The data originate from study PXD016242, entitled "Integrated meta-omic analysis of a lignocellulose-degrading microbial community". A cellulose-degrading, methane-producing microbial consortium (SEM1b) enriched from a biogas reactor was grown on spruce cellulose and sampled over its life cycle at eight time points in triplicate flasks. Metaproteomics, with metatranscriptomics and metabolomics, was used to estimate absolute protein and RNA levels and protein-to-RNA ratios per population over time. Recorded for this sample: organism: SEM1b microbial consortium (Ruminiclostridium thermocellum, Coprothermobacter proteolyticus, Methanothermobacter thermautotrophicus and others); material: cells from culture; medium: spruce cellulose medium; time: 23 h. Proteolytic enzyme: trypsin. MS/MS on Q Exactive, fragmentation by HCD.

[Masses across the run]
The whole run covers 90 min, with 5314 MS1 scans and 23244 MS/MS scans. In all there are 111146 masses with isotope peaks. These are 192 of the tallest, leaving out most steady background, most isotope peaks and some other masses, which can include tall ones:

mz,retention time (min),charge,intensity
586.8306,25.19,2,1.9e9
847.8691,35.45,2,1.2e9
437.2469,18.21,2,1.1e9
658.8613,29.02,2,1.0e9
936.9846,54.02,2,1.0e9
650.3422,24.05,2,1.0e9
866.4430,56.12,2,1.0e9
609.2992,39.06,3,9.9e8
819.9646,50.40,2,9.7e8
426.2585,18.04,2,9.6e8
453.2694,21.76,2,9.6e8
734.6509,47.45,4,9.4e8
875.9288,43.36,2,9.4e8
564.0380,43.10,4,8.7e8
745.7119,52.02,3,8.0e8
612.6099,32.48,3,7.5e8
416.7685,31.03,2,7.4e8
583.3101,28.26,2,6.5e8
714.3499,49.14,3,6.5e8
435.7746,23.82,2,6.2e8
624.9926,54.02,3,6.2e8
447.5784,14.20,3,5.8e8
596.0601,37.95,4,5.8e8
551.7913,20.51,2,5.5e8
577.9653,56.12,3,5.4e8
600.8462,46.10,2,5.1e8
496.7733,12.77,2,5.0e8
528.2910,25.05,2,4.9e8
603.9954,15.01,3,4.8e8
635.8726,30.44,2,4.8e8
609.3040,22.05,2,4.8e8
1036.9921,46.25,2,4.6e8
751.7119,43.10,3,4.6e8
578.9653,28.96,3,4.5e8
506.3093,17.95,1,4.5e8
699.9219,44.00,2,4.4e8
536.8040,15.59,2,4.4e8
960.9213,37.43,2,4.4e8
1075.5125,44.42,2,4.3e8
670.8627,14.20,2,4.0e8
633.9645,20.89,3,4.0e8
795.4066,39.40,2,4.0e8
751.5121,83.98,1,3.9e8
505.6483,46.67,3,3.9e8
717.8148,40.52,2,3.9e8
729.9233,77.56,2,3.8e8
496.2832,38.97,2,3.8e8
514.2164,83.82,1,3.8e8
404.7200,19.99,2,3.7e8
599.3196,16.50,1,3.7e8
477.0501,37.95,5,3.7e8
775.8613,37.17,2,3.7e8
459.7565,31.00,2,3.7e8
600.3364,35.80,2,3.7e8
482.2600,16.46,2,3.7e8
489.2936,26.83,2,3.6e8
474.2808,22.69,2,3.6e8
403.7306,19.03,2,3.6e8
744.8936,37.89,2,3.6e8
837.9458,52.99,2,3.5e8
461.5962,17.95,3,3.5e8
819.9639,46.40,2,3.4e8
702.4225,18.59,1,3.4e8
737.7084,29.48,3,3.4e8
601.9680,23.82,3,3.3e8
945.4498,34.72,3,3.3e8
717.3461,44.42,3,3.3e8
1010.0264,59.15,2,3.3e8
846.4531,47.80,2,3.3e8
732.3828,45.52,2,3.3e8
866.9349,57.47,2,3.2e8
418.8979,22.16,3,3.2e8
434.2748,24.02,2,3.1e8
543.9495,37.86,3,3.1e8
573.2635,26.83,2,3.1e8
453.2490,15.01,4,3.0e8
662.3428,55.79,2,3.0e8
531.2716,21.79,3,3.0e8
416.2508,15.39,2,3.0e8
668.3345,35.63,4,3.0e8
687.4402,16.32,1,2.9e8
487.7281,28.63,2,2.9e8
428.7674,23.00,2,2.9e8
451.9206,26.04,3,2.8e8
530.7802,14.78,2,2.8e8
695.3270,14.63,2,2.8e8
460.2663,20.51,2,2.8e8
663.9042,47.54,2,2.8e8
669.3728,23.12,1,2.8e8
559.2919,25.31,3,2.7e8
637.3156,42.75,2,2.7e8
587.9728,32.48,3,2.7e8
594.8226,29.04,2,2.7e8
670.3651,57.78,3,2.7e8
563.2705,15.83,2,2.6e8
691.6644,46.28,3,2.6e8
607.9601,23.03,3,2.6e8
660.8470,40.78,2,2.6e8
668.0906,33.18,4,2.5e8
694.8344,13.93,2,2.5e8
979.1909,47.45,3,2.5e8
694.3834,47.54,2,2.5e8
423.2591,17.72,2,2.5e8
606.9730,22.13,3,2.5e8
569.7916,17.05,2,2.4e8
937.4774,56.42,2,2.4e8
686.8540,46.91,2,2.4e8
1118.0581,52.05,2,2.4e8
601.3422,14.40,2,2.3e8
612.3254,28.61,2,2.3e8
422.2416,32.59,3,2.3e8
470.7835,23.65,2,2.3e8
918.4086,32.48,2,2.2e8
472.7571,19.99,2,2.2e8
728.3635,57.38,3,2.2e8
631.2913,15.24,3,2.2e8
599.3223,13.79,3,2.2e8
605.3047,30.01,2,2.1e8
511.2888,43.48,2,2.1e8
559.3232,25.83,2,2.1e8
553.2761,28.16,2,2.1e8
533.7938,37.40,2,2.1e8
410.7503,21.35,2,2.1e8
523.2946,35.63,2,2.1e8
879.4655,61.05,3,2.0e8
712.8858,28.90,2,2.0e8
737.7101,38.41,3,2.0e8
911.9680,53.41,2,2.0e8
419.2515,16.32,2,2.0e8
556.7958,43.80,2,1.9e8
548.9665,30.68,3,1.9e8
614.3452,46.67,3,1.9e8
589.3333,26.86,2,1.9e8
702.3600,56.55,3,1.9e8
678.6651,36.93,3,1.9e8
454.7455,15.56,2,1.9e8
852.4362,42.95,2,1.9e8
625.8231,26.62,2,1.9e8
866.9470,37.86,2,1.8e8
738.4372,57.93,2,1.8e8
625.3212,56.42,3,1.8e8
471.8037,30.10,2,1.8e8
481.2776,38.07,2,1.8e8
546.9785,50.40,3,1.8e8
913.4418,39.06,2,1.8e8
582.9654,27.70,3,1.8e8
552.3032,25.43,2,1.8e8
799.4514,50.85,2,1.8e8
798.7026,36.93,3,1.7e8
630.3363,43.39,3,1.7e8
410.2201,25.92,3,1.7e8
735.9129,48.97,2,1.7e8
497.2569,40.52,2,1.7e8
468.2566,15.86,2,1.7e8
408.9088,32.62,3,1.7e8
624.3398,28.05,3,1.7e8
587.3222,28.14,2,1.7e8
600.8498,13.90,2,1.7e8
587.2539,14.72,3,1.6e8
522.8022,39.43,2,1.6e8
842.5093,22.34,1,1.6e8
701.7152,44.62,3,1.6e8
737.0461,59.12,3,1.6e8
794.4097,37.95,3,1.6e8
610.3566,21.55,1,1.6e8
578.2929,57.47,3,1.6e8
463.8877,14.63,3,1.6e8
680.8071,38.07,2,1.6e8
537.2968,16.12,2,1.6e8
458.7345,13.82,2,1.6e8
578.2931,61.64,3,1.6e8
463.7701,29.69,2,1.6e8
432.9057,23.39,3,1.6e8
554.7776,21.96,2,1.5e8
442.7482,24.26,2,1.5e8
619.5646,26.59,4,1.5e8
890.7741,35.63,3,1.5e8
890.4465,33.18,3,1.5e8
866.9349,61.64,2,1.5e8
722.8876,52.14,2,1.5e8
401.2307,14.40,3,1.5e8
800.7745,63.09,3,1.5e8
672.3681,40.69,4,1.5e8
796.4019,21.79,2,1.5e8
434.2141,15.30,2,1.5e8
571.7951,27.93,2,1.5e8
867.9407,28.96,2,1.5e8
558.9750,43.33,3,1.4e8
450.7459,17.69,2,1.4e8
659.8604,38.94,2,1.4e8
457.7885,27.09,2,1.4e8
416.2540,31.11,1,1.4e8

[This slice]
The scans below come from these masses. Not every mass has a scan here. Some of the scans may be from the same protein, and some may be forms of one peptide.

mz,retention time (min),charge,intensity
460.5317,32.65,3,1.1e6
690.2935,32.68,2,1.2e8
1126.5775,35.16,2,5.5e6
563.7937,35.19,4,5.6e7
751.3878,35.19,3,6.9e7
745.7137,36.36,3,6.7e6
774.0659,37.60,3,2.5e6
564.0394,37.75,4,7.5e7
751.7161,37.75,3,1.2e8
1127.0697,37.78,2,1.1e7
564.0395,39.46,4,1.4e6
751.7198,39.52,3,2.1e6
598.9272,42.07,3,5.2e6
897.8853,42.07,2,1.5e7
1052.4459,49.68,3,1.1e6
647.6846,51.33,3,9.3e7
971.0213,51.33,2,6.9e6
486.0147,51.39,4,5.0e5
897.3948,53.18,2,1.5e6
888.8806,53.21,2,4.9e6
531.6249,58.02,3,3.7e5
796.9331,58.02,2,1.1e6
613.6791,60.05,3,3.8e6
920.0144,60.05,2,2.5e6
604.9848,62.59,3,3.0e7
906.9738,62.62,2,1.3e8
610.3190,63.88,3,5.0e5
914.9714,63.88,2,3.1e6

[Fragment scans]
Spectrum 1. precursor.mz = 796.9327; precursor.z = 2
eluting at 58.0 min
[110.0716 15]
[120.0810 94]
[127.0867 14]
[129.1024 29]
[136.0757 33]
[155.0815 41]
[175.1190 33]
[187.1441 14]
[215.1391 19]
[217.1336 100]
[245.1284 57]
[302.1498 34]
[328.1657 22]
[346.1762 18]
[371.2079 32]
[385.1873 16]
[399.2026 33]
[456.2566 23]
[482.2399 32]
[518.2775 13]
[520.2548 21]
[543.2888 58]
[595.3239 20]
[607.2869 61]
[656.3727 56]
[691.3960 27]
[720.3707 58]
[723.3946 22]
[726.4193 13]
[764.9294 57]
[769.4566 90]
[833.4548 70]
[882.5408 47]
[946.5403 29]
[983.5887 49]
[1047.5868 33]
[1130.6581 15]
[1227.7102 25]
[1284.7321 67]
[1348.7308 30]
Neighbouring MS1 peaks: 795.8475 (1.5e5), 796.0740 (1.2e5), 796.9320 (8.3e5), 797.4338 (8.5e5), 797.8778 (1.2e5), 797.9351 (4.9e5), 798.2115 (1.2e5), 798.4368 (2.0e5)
Explained peaks:
a2	217.1336
Imm-F	120.0810
y7-CH4SO	769.4566
y7	833.4548
y12-CH4SO	1284.7321
y5	607.2869
y5-CH4SO	543.2888
y6	720.3707
prec-CH4SO(2+)	764.9294
b2	245.1284
y6-CH4SO	656.3727
y9-CH4SO	983.5887
y8-CH4SO	882.5408
int(PG)	155.0815
b3	302.1498
b4	399.2026
y9	1047.5868
y1	175.1190
a4	371.2079
y12	1348.7308
y8	946.5403
y13-CH4SO(2+)	691.3960
y11-CH4SO	1227.7102
y4-CH4SO	456.2566
y13(2+)	723.3946
int(PFT-H2O)	328.1657
y4	520.2548
int(TI)	215.1391
int(PFT)	346.1762
y10-CH4SO	1130.6581
int(TI-CO)	187.1441
int(PG-CO)	127.0867
Leading candidate: FPGPFTILISPTM[+15.9949]R (fairly high)

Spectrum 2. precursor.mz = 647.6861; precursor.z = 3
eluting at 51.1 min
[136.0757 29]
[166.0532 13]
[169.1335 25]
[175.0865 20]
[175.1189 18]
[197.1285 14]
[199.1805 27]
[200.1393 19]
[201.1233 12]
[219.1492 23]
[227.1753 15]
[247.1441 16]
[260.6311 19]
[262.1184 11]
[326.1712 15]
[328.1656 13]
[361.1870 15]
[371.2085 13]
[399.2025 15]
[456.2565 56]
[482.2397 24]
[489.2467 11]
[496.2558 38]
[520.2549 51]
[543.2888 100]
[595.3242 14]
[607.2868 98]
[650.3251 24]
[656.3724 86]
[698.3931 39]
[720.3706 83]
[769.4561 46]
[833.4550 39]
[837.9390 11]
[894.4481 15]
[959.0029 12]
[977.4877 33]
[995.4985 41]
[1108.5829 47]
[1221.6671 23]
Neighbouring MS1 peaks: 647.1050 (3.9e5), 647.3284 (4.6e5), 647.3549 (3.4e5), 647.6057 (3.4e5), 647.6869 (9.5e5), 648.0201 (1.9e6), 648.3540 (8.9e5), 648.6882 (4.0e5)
Compared with scan 1, the neutral mass is about 348.19 Da heavier. Shared peaks include scan 1's y1, y4, y5, y6 and y7. Shifted by that mass: that scan's b3 to 650.3251 (b6 here).
Explained peaks:
y5-CH4SO	543.2888
y5	607.2868
y6-CH4SO	656.3724
y6	720.3706
y4-CH4SO	456.2565
y4	520.2549
b10	1108.5829
y7-CH4SO	769.4561
b9	995.4985
y7	833.4550
b4	496.2558
b9-H2O	977.4877
Imm-Y	136.0757
int(IL-CO)	199.1805
b6	650.3251
b11	1221.6671
y4(2+)	260.6311
y1	175.1189
int(FPGP)	399.2025
int(IL)	227.1753
b8	894.4481
int(IS)	201.1233
b9-H2O(2+)	489.2467
Leading candidate: KYGFPGPFTILISPTM[+15.9949]R (high)

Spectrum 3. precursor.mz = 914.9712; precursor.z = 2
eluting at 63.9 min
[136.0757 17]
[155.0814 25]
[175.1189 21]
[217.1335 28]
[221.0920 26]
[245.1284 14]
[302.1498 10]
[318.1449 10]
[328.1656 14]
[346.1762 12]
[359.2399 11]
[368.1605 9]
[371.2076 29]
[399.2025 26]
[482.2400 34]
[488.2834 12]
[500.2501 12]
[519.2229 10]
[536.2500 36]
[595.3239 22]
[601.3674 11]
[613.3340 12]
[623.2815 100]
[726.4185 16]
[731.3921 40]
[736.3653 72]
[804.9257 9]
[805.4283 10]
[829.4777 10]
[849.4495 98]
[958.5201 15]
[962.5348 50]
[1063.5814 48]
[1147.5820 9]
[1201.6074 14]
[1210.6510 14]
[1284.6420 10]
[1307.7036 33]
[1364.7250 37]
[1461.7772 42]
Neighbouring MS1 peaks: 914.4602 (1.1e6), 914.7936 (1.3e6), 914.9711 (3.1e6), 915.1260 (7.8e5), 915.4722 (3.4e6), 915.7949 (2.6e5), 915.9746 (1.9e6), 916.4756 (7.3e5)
Explained peaks:
y5	623.2815
y7	849.4495
y6	736.3653
y8	962.5348
y9	1063.5814
y13	1461.7772
y13(2+)	731.3921
y12	1364.7250
y4	536.2500
y11	1307.7036
int(FP-CO)	217.1335
b2	221.0920
int(FPGP)	399.2025
int(PG)	155.0814
y1	175.1189
Imm-Y	136.0757
int(PFT-H2O)	328.1656
int(FP)	245.1284
y10	1210.6510
int(PFT)	346.1762
int(PGPFTI)	613.3340
int(PGPFT)	500.2501
y4-NH3	519.2229
y14(2+)+i	805.4283
int(GFP)	302.1498
b3	368.1605
y14(2+)	804.9257
Leading candidate: YGFPGPFTILISPTM[+31.9898]R (fairly high)

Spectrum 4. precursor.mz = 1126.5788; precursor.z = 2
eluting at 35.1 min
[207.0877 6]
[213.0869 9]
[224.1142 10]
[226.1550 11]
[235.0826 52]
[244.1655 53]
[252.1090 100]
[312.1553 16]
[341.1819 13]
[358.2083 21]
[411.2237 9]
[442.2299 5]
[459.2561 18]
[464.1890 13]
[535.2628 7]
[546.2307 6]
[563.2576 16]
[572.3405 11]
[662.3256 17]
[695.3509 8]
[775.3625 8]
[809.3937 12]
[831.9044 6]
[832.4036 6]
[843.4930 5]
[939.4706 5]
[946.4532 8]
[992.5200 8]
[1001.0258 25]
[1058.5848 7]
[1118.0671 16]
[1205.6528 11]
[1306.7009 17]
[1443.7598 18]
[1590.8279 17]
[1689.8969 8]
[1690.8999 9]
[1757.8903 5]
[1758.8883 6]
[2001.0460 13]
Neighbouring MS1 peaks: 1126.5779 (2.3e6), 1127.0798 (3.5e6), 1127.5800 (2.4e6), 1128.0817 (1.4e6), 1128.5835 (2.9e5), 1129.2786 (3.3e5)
Explained peaks:
b2	252.1090
y2	244.1655
b2-NH3	235.0826
y18(2+)	1001.0258
y3	358.2083
y4	459.2561
y13	1443.7598
b6	662.3256
y12	1306.7009
y14	1590.8279
int(PDV)	312.1553
prec-NH3(2+)	1118.0671
b5	563.2576
b4	464.1890
y3-NH3	341.1819
y18	2001.0460
b7	809.3937
y2-H2O	226.1550
y5	572.3405
y11	1205.6528
a2	224.1142
int(PD)	213.0869
y15+i	1690.8999
int(PDVV)	411.2237
b8	946.4532
int(PDVVFH)	695.3509
y15	1689.8969
y18-NH3(2+)	992.5200
b14-H2O(2+)	775.3625
a5	535.2628
y10	1058.5848
b15-NH3(2+)	832.4036
b5-NH3	546.2307
b15-H2O(2+)	831.9044
y4-NH3	442.2299
b17-NH3(2+)	939.4706
y8	843.4930
Leading candidate: NHPDVVFHTFTNGTLLTNPK (high)

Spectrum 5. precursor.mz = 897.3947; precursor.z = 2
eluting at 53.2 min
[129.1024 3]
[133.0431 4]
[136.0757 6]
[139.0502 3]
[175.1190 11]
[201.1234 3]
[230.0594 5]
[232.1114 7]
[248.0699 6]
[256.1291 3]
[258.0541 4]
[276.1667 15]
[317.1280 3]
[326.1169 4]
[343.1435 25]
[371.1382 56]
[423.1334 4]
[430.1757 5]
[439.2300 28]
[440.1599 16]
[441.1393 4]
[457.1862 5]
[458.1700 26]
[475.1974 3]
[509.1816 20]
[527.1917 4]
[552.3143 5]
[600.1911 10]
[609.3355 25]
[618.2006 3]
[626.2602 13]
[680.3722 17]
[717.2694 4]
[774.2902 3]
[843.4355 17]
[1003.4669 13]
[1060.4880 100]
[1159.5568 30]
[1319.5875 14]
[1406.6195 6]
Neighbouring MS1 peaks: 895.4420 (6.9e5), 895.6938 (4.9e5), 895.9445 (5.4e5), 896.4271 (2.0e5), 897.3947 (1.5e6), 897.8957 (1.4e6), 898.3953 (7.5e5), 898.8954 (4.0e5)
Explained peaks:
y9	1060.4880
b3-NH3	371.1382
y10	1159.5568
y3	439.2300
b4-NH3	458.1700
y5	609.3355
y6	680.3722
y7	843.4355
y2	276.1667
y11	1319.5875
y8	1003.4669
y1	175.1190
y12	1406.6195
int(SC[+57.0215])	248.0699
Imm-Y	136.0757
b4-H2O	457.1862
int(SC[+57.0215]-H2O)	230.0594
y4	552.3143
b6-NH3	717.2694
b2-NH3	258.0541
a1	133.0431
b7-NH3	774.2902
b5-NH3	618.2006
b4	475.1974
int(C[+57.0215]VG)	317.1280
int(LS)	201.1234
Leading candidate: C[+57.0215]NLSC[+57.0215]VGC[+57.0215]YAGLYTR (high)

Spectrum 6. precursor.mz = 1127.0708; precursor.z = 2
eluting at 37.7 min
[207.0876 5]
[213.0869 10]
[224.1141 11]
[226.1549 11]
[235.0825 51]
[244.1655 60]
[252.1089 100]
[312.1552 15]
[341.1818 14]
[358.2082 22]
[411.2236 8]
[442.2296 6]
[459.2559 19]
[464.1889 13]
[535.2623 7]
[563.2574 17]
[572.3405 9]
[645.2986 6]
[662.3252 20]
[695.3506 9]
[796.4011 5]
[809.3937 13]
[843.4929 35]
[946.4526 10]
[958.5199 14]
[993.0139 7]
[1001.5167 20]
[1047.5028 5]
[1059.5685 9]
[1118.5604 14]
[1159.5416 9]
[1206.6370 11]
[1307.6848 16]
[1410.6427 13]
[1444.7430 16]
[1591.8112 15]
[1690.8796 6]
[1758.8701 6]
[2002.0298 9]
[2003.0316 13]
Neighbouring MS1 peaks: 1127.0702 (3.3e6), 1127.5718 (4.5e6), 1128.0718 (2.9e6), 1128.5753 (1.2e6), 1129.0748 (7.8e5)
Relative to scan 4, this peptide measures about 0.98 Da heavier. The peaks in common include scan 4's b6, b7, b8, y2, y3, y4, y5 and y8. Moved by the same mass: scan 4's y10 to 1059.5685, y11 to 1206.6370, y12 to 1307.6848, y13 to 1444.7430, y14 to 1591.8112.
Explained peaks:
b2	252.1089
y2	244.1655
b2-NH3	235.0825
y8	843.4929
y3	358.2082
y18(2+)	1001.5167
b6	662.3252
y4	459.2559
b5	563.2574
y12	1307.6848
y13	1444.7430
int(PDV)	312.1552
y14	1591.8112
y3-NH3	341.1818
prec-NH3(2+)	1118.5604
y9	958.5199
b4	464.1889
b7	809.3937
y18+i	2003.0316
b12	1410.6427
y2-H2O	226.1549
a2	224.1141
y11	1206.6370
b8	946.4526
int(PD)	213.0869
y5	572.3405
y18	2002.0298
y10	1059.5685
int(PDVVFH)	695.3506
int(PDVV)	411.2236
a5	535.2623
b6-NH3	645.2986
y4-NH3	442.2296
y15	1690.8796
b9	1047.5028
Leading candidate: NHPDVVFHTFTN[+0.9840]GTLLTNPK (high)

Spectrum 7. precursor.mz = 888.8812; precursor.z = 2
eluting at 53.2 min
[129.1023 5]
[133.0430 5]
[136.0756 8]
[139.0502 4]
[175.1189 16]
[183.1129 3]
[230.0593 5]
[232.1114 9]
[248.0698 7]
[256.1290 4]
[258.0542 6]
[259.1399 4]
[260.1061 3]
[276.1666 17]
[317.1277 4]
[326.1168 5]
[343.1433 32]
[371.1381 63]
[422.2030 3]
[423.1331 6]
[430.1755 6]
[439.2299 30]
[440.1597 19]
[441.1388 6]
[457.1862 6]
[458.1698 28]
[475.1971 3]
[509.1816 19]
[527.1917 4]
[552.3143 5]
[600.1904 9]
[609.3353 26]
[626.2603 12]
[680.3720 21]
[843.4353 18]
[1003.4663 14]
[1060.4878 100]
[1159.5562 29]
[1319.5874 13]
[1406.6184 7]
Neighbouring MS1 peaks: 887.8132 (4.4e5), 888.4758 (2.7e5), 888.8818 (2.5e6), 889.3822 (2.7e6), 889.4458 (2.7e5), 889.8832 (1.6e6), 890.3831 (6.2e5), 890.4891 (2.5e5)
Against scan 5, the neutral mass is about 17.03 Da lighter. The peaks in common include scan 5's y5, y6, y7, y8, y9, y10, y11 and y12. Shifted by that mass: that scan's b4 to 458.1698.
Explained peaks:
y9	1060.4878
b3	371.1381
a3	343.1433
y3	439.2299
y10	1159.5562
b4	458.1698
y5	609.3353
y6	680.3720
b4-H2O	440.1597
y7	843.4353
y2	276.1666
y1	175.1189
y8	1003.4663
y11	1319.5874
int(C[+57.0215]V-CO)	232.1114
b5-H2O	600.1904
Imm-Y	136.0756
int(SC[+57.0215])	248.0698
y12	1406.6184
b4-NH3	441.1388
b2	258.0542
a4	430.1755
a1	133.0430
y4	552.3143
a2	230.0593
int(C[+57.0215]VG)	317.1277
y2-NH3	259.1399
y3-NH3	422.2030
int(C[+57.0215]V)	260.1061
Leading candidate: C[+57.0215]N[-17.0265]LSC[+57.0215]VGC[+57.0215]YAGLYTR (medium)

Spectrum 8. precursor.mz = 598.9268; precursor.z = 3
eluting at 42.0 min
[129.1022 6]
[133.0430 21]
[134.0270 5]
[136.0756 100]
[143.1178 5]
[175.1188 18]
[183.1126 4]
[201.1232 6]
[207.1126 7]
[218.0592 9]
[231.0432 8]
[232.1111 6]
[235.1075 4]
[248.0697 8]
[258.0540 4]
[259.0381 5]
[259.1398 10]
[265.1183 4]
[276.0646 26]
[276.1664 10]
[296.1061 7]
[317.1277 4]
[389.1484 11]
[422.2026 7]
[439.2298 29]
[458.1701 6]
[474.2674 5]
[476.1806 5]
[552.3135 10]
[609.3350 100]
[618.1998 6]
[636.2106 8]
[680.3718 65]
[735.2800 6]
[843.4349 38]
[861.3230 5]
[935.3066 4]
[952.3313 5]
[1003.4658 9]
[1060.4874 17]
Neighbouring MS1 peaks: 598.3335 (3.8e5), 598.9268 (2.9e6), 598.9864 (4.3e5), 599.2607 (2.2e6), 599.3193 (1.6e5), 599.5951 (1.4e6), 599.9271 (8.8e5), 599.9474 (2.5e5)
Against scan 5, the neutral mass is about 0.98 Da heavier. The peaks in common include scan 5's y2, y3, y4, y5, y6, y7, y8 and y9. Shifted by that mass: that scan's b4 to 476.1806.
Explained peaks:
Imm-Y	136.0756
y5	609.3350
y6	680.3718
y7	843.4349
y3	439.2298
b2	276.0646
a1	133.0430
y1	175.1188
y9	1060.4874
b3	389.1484
y2-NH3	259.1398
y2	276.1664
y4	552.3135
y8	1003.4658
int(GC[+57.0215])	218.0592
a2	248.0697
b5	636.2106
y3-NH3	422.2026
int(YA-CO)	207.1126
b4-H2O	458.1701
b5-H2O	618.1998
int(LS)	201.1232
b6	735.2800
b4	476.1806
b8	952.3313
b2-NH3	259.0381
int(YA)	235.1075
int(LS-H2O)	183.1126
b2-H2O	258.0540
b8-NH3	935.3066
int(YT)	265.1183
int(C[+57.0215]VG)	317.1277
Leading candidate: C[+57.0215]N[+0.9840]LSC[+57.0215]VGC[+57.0215]YAGLYTR (high)

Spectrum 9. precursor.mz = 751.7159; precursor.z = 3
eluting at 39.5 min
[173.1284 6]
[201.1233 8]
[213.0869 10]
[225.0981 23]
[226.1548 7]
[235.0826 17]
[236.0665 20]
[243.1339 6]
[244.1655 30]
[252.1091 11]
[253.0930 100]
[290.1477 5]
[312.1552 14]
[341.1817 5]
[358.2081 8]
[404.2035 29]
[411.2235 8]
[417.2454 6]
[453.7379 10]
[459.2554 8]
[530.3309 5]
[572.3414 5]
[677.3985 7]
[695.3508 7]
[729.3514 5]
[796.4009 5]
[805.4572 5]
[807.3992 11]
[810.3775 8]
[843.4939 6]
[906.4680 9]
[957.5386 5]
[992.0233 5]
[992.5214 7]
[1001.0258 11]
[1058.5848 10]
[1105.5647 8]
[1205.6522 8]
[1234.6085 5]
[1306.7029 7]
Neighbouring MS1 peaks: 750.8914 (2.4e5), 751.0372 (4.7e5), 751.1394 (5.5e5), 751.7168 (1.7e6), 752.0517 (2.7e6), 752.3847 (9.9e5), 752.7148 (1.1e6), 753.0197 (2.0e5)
The same neutral mass as scan 6, in a different charge state, but 2 min later. A modification may sit on another residue here, which would move the fragments between the two sites. The peaks in common include scan 6's y2, y3, y4, y5 and y8.
Explained peaks:
b2	253.0930
y2	244.1655
a2	225.0981
b2-NH3	236.0665
b2-H2O	235.0826
int(PDV)	312.1552
y18(2+)	1001.0258
y10	1058.5848
int(PD)	213.0869
y11	1205.6522
b7	810.3775
y3	358.2081
y4	459.2554
int(PDVV)	411.2235
y12	1306.7029
y18-NH3(2+)	992.5214
int(PDVVFH)	695.3508
y2-H2O	226.1548
y8	843.4939
y3-NH3	341.1817
y9	957.5386
y18-H2O(2+)	992.0233
y5	572.3414
Leading candidate: N[+0.9840]HPDVVFHTFTNGTLLTNPK (high)

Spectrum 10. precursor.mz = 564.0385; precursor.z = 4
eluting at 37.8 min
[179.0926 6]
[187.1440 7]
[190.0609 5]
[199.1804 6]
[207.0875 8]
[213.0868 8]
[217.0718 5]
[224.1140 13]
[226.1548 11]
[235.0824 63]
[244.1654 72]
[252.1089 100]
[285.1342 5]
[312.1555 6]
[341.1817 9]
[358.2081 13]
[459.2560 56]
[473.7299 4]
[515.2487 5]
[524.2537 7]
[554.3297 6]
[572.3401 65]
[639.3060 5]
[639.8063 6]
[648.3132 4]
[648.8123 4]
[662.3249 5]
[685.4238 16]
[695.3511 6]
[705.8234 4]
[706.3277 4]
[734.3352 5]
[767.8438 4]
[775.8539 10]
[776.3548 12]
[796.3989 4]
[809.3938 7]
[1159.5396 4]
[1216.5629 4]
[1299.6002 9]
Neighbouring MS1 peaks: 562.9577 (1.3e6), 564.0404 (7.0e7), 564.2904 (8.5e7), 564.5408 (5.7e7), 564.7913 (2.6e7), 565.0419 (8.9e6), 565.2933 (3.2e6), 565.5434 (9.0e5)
The same neutral mass as scan 9, at another charge, but 2 min earlier. A modification may sit on another residue here, which would move the fragments between the two sites. The peaks in common include that scan's y2, y3, y4 and y5.
Explained peaks:
b2	252.1089
y2	244.1654
y5	572.3401
b2-NH3	235.0824
y4	459.2560
y6	685.4238
y3	358.2081
a2	224.1140
b14-H2O(2+)+i	776.3548
y2-H2O	226.1548
b14-H2O(2+)	775.8539
y3-NH3	341.1817
int(PD)	213.0868
b7	809.3938
b9(2+)	524.2537
int(PDV)	312.1555
int(PDVVFH)	695.3511
b11-H2O(2+)+i	639.8063
y5-H2O	554.3297
b6	662.3249
int(FH)	285.1342
b9-H2O(2+)	515.2487
b11-H2O(2+)	639.3060
b13(2+)	734.3352
b12(2+)+i	706.3277
b11(2+)+i	648.8123
b12(2+)	705.8234
b8(2+)	473.7299
b11(2+)	648.3132
Leading candidate: NHPDVVFHTFTN[+0.9840]GTLLTNPK (fairly high)

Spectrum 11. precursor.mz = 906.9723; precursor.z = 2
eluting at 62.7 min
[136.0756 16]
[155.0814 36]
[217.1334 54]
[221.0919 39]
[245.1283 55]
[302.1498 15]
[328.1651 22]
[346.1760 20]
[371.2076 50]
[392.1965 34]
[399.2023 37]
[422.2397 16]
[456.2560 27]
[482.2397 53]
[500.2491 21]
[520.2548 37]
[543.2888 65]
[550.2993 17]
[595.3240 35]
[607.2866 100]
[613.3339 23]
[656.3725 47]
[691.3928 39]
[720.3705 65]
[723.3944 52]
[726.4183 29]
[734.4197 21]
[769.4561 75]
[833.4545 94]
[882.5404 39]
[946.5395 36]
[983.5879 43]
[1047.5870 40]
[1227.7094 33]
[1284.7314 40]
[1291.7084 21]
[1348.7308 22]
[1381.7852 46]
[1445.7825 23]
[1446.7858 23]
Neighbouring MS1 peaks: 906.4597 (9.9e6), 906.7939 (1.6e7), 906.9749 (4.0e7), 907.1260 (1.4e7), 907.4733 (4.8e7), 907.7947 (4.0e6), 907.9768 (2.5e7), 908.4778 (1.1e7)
Relative to scan 2, the neutral mass is about 128.11 Da lighter. Shared peaks include that scan's y4, y5, y6 and y7.
Explained peaks:
y5	607.2866
y7	833.4545
y7-CH4SO	769.4561
y6	720.3705
y5-CH4SO	543.2888
y13(2+)	723.3944
y6-CH4SO	656.3725
y13-CH4SO	1381.7852
y9-CH4SO	983.5879
y9	1047.5870
y12-CH4SO	1284.7314
y13-CH4SO(2+)	691.3928
b2	221.0919
y8-CH4SO	882.5404
int(FPGP)	399.2023
y4	520.2548
y8	946.5395
y11-CH4SO	1227.7094
y4-CH4SO	456.2560
y13+i	1446.7858
y13	1445.7825
int(PGPFTI)	613.3339
int(PFT-H2O)	328.1651
y12	1348.7308
int(PGPFT)	500.2491
y11	1291.7084
int(PFT)	346.1760
Imm-Y	136.0756
int(GFP)	302.1498
Leading candidate: YGFPGPFTILISPTM[+15.9949]R (high)

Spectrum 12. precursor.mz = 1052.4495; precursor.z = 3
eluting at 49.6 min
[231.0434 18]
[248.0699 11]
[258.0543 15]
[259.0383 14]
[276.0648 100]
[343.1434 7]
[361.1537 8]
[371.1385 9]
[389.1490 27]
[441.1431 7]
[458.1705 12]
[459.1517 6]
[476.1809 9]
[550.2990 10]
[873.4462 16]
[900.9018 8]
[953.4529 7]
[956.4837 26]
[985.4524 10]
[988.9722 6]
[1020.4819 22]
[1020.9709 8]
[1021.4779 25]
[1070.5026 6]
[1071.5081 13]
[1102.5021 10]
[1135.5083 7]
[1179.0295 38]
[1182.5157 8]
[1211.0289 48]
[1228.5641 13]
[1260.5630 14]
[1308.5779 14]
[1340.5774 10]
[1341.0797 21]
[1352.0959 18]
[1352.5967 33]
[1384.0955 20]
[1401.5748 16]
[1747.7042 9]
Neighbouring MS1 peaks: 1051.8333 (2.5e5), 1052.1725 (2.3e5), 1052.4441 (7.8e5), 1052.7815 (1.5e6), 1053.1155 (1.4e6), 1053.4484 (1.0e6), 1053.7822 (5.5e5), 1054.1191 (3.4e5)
Relative to scan 8, this peptide measures about 1360.57 Da heavier. Recurring here: that scan's b2, b3 and b4.
Explained peaks:
b2	276.0648
y20(2+)	1211.0289
y20-CH4SO(2+)	1179.0295
y23-CH4SO(2+)+i	1352.5967
b3	389.1490
y8-CH4SO	956.4837
y8+i	1021.4779
y8	1020.4819
y22(2+)+i	1341.0797
y23(2+)	1384.0955
y23-CH4SO(2+)	1352.0959
y7	873.4462
b2-H2O	258.0543
b2-NH3	259.0383
y22-CH4SO(2+)	1308.5779
y21(2+)	1260.5630
y21-CH4SO(2+)	1228.5641
y9-CH4SO	1071.5081
b4-H2O	458.1705
a2	248.0699
y22(2+)	1340.5774
y16(2+)	985.4524
y4	550.2990
y18(2+)	1102.5021
b4	476.1809
b3-H2O	371.1385
y17(2+)	1020.9709
y19(2+)	1182.5157
a3	361.1537
y9	1135.5083
y16-CH4SO(2+)	953.4529
y18-CH4SO(2+)	1070.5026
y17-CH4SO(2+)	988.9722
b4-NH3	459.1517
Leading candidate: C[+57.0215]N[+0.9840]LSC[+57.0215]VGC[+57.0215]YAGLYTREDDM[+15.9949]PPELFDR (high)

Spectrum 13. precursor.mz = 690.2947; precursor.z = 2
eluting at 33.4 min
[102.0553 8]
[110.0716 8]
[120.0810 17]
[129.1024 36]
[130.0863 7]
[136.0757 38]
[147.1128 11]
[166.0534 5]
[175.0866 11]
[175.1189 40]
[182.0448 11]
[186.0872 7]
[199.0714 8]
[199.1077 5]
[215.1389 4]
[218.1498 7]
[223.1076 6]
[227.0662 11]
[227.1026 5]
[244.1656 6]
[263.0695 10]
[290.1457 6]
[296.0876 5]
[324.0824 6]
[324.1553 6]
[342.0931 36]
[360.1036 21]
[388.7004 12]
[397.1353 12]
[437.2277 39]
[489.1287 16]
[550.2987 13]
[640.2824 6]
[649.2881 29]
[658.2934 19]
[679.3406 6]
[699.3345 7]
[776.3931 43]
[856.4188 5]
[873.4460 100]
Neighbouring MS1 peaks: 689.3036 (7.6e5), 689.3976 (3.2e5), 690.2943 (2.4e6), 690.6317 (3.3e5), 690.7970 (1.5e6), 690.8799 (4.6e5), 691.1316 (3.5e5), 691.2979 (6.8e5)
Explained peaks:
y7	873.4460
y6	776.3931
y1	175.1189
y7(2+)	437.2277
b3-H2O	342.0931
b3	360.1036
prec-CH4SO(2+)	658.2934
Imm-F	120.0810
b4-H2O	489.1287
y4	550.2987
y6(2+)	388.7004
b2-H2O	227.0662
int(DM[+15.9949])	263.0695
a1	102.0553
int(PPELFD)	699.3345
y2	290.1457
y5	679.3406
int(PPE)	324.1553
int(PE)	227.1026
y7-NH3	856.4188
int(PE-CO)	199.1077
Leading candidate: EDDM[+15.9949]PPELFDR (high)

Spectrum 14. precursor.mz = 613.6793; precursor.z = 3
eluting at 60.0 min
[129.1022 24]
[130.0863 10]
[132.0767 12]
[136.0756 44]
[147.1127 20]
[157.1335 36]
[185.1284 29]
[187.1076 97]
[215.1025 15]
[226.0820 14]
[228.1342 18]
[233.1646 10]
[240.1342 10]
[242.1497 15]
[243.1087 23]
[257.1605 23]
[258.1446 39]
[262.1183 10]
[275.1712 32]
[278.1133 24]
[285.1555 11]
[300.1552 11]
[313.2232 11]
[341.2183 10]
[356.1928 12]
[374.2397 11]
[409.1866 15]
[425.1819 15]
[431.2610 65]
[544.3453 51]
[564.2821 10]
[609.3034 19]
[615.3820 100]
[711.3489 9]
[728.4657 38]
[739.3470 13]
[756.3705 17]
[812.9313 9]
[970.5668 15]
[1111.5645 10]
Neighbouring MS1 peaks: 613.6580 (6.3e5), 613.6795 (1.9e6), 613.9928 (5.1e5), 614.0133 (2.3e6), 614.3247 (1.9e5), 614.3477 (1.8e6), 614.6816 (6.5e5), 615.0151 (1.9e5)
Explained peaks:
y6	615.3820
y4	431.2610
y5	544.3453
Imm-Y	136.0756
y2-NH3	258.1446
y7	728.4657
a2	157.1335
y2	275.1712
b2	185.1284
int(YN)	278.1133
y1-H2O	129.1022
int(NQ)	243.1087
y2-H2O	257.1605
y1	147.1127
b5	609.3034
int(IN)	228.1342
b6	756.3705
int(NFF)	409.1866
y9	970.5668
int(QL)	242.1497
int(YNF)	425.1819
b6-NH3	739.3470
int(INQ)	356.1928
y3	374.2397
int(GVQ)	285.1555
int(AIGV)	341.2183
b9	1111.5645
y1-NH3	130.0863
int(NF)	262.1183
Leading candidate: LAYNFFINQLAIGVQK (high)

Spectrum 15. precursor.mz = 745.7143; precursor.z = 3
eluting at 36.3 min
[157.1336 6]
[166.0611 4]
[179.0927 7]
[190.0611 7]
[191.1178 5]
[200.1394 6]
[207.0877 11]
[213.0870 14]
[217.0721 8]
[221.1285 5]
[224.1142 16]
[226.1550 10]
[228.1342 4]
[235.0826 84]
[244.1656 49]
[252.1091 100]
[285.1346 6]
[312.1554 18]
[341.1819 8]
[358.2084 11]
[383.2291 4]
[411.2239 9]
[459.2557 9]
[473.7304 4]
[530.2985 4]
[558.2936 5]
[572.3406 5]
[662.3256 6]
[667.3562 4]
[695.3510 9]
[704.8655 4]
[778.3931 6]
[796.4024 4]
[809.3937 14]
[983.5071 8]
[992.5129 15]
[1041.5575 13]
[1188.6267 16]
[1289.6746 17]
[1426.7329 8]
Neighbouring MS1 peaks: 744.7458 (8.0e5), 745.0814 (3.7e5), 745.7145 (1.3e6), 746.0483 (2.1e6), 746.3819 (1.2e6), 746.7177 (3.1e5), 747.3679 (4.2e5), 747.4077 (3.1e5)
Relative to scan 4, the neutral mass is about 17.02 Da lighter. The peaks in common include scan 4's b2, b6, b7, y2, y3, y4 and y5. Shifted by that mass, divided by the ion's charge: that scan's y10 to 1041.5575, y11 to 1188.6267, y12 to 1289.6746, y13 to 1426.7329, y18(2+) to 992.5129.
Explained peaks:
b2	252.1091
b2-NH3	235.0826
y2	244.1656
int(PDV)	312.1554
y12	1289.6746
a2	224.1142
y11	1188.6267
y18(2+)	992.5129
int(PD)	213.0870
b7	809.3937
y10	1041.5575
y3	358.2084
y2-H2O	226.1550
y4	459.2557
int(PDVV)	411.2239
int(PDVVFH)	695.3510
y18-H2O(2+)	983.5071
y13	1426.7329
y3-NH3	341.1819
y14-H2O(2+)	778.3931
b6	662.3256
int(FH)	285.1346
y5	572.3406
int(PDVVF)	558.2936
y4-H2O(2+)	221.1285
y13-H2O(2+)	704.8655
b8(2+)	473.7304
Leading candidate: NHPDVVFHTFTN[-17.0265]GTLLTNPK (medium)

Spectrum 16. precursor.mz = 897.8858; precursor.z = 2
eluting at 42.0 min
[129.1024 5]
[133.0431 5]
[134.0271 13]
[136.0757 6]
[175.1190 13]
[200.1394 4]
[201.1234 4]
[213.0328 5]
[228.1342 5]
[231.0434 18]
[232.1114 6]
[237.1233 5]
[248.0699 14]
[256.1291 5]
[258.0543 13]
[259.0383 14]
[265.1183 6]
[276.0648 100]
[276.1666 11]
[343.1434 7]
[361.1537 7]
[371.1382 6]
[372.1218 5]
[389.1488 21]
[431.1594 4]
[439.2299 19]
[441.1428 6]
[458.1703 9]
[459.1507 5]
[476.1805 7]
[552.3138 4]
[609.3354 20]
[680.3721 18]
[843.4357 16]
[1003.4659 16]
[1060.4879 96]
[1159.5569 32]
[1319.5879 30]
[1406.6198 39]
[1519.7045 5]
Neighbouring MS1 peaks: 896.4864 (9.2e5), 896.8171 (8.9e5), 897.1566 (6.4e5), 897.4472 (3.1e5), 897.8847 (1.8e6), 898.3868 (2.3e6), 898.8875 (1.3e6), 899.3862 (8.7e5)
Same neutral mass as scan 8, in a different charge state and at about the same time. The peaks in common include that scan's y2, y3, y4, y5, y6, y7, y8 and y9.
Explained peaks:
b2	276.0648
y9	1060.4879
y12	1406.6198
y10	1159.5569
y11	1319.5879
b3	389.1488
y5	609.3354
y3	439.2299
y6	680.3721
y7	843.4357
y8	1003.4659
a2	248.0699
b2-NH3	259.0383
y1	175.1190
b2-H2O	258.0543
y2	276.1666
b4-H2O	458.1703
a3	361.1537
b4	476.1805
int(YT)	265.1183
b3-H2O	371.1382
Imm-Y	136.0757
a1	133.0431
b3-NH3	372.1218
int(YT-CO)	237.1233
b4-NH3	459.1507
y13	1519.7045
int(LS)	201.1234
y4	552.3138
Leading candidate: C[+57.0215]N[+0.9840]LSC[+57.0215]VGC[+57.0215]YAGLYTR (high)

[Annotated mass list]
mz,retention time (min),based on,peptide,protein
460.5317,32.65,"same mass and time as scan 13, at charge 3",EDDM[+15.9949]PPELFDR,Fe-S oxidoreductase (B5Y9U8)
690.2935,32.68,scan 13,EDDM[+15.9949]PPELFDR,Fe-S oxidoreductase (B5Y9U8)
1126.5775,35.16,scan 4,NHPDVVFHTFTNGTLLTNPK,Fe-S oxidoreductase (B5Y9U8)
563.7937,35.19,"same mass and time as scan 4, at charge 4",NHPDVVFHTFTNGTLLTNPK,Fe-S oxidoreductase (B5Y9U8)
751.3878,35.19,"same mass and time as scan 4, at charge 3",NHPDVVFHTFTNGTLLTNPK,Fe-S oxidoreductase (B5Y9U8)
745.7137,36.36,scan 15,NHPDVVFHTFTN[-17.0265]GTLLTNPK (uncertain),"Fe-S oxidoreductase (B5Y9U8), if the peptide is right"
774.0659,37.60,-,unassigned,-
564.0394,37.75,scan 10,NHPDVVFHTFTN[+0.9840]GTLLTNPK,Fe-S oxidoreductase (B5Y9U8)
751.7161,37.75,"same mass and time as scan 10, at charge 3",NHPDVVFHTFTN[+0.9840]GTLLTNPK,Fe-S oxidoreductase (B5Y9U8)
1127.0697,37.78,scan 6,NHPDVVFHTFTN[+0.9840]GTLLTNPK,Fe-S oxidoreductase (B5Y9U8)
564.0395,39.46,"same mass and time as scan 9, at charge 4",N[+0.9840]HPDVVFHTFTNGTLLTNPK,Fe-S oxidoreductase (B5Y9U8)
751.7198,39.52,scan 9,N[+0.9840]HPDVVFHTFTNGTLLTNPK,Fe-S oxidoreductase (B5Y9U8)
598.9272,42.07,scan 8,C[+57.0215]N[+0.9840]LSC[+57.0215]VGC[+57.0215]YAGLYTR,Fe-S oxidoreductase (B5Y9U8)
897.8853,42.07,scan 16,C[+57.0215]N[+0.9840]LSC[+57.0215]VGC[+57.0215]YAGLYTR,Fe-S oxidoreductase (B5Y9U8)
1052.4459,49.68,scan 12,C[+57.0215]N[+0.9840]LSC[+57.0215]VGC[+57.0215]YAGLYTREDDM[+15.9949]PPELFDR,Fe-S oxidoreductase (B5Y9U8)
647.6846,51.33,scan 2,KYGFPGPFTILISPTM[+15.9949]R,Fe-S oxidoreductase (B5Y9U8)
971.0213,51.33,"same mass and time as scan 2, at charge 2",KYGFPGPFTILISPTM[+15.9949]R,Fe-S oxidoreductase (B5Y9U8)
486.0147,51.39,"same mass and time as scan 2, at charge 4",KYGFPGPFTILISPTM[+15.9949]R,Fe-S oxidoreductase (B5Y9U8)
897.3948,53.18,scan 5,C[+57.0215]NLSC[+57.0215]VGC[+57.0215]YAGLYTR,Fe-S oxidoreductase (B5Y9U8)
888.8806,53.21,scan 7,C[+57.0215]N[-17.0265]LSC[+57.0215]VGC[+57.0215]YAGLYTR (uncertain),"Fe-S oxidoreductase (B5Y9U8), if the peptide is right"
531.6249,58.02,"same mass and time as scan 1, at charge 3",FPGPFTILISPTM[+15.9949]R,Fe-S oxidoreductase (B5Y9U8)
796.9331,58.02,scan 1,FPGPFTILISPTM[+15.9949]R,Fe-S oxidoreductase (B5Y9U8)
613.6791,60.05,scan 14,LAYNFFINQLAIGVQK,Fe-S oxidoreductase (B5Y9U8)
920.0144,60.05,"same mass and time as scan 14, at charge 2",LAYNFFINQLAIGVQK,Fe-S oxidoreductase (B5Y9U8)
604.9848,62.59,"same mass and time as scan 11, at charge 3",YGFPGPFTILISPTM[+15.9949]R,Fe-S oxidoreductase (B5Y9U8)
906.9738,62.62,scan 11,YGFPGPFTILISPTM[+15.9949]R,Fe-S oxidoreductase (B5Y9U8)
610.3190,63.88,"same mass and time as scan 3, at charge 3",YGFPGPFTILISPTM[+31.9898]R,Fe-S oxidoreductase (B5Y9U8)
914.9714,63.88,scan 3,YGFPGPFTILISPTM[+31.9898]R,Fe-S oxidoreductase (B5Y9U8)

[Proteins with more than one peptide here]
- Scans 1, 2, 3, 4, 5, 6, 8, 9, 10, 11, 12, 13, 14 and 16: 8 peptides of Fe-S oxidoreductase (COPRO5265_1239, B5Y9U8, Coprothermobacter proteolyticus). These scans cover residues 78-93, 100-142 and 174-193 of its 477 residues. Scans 7 and 15 may belong here too.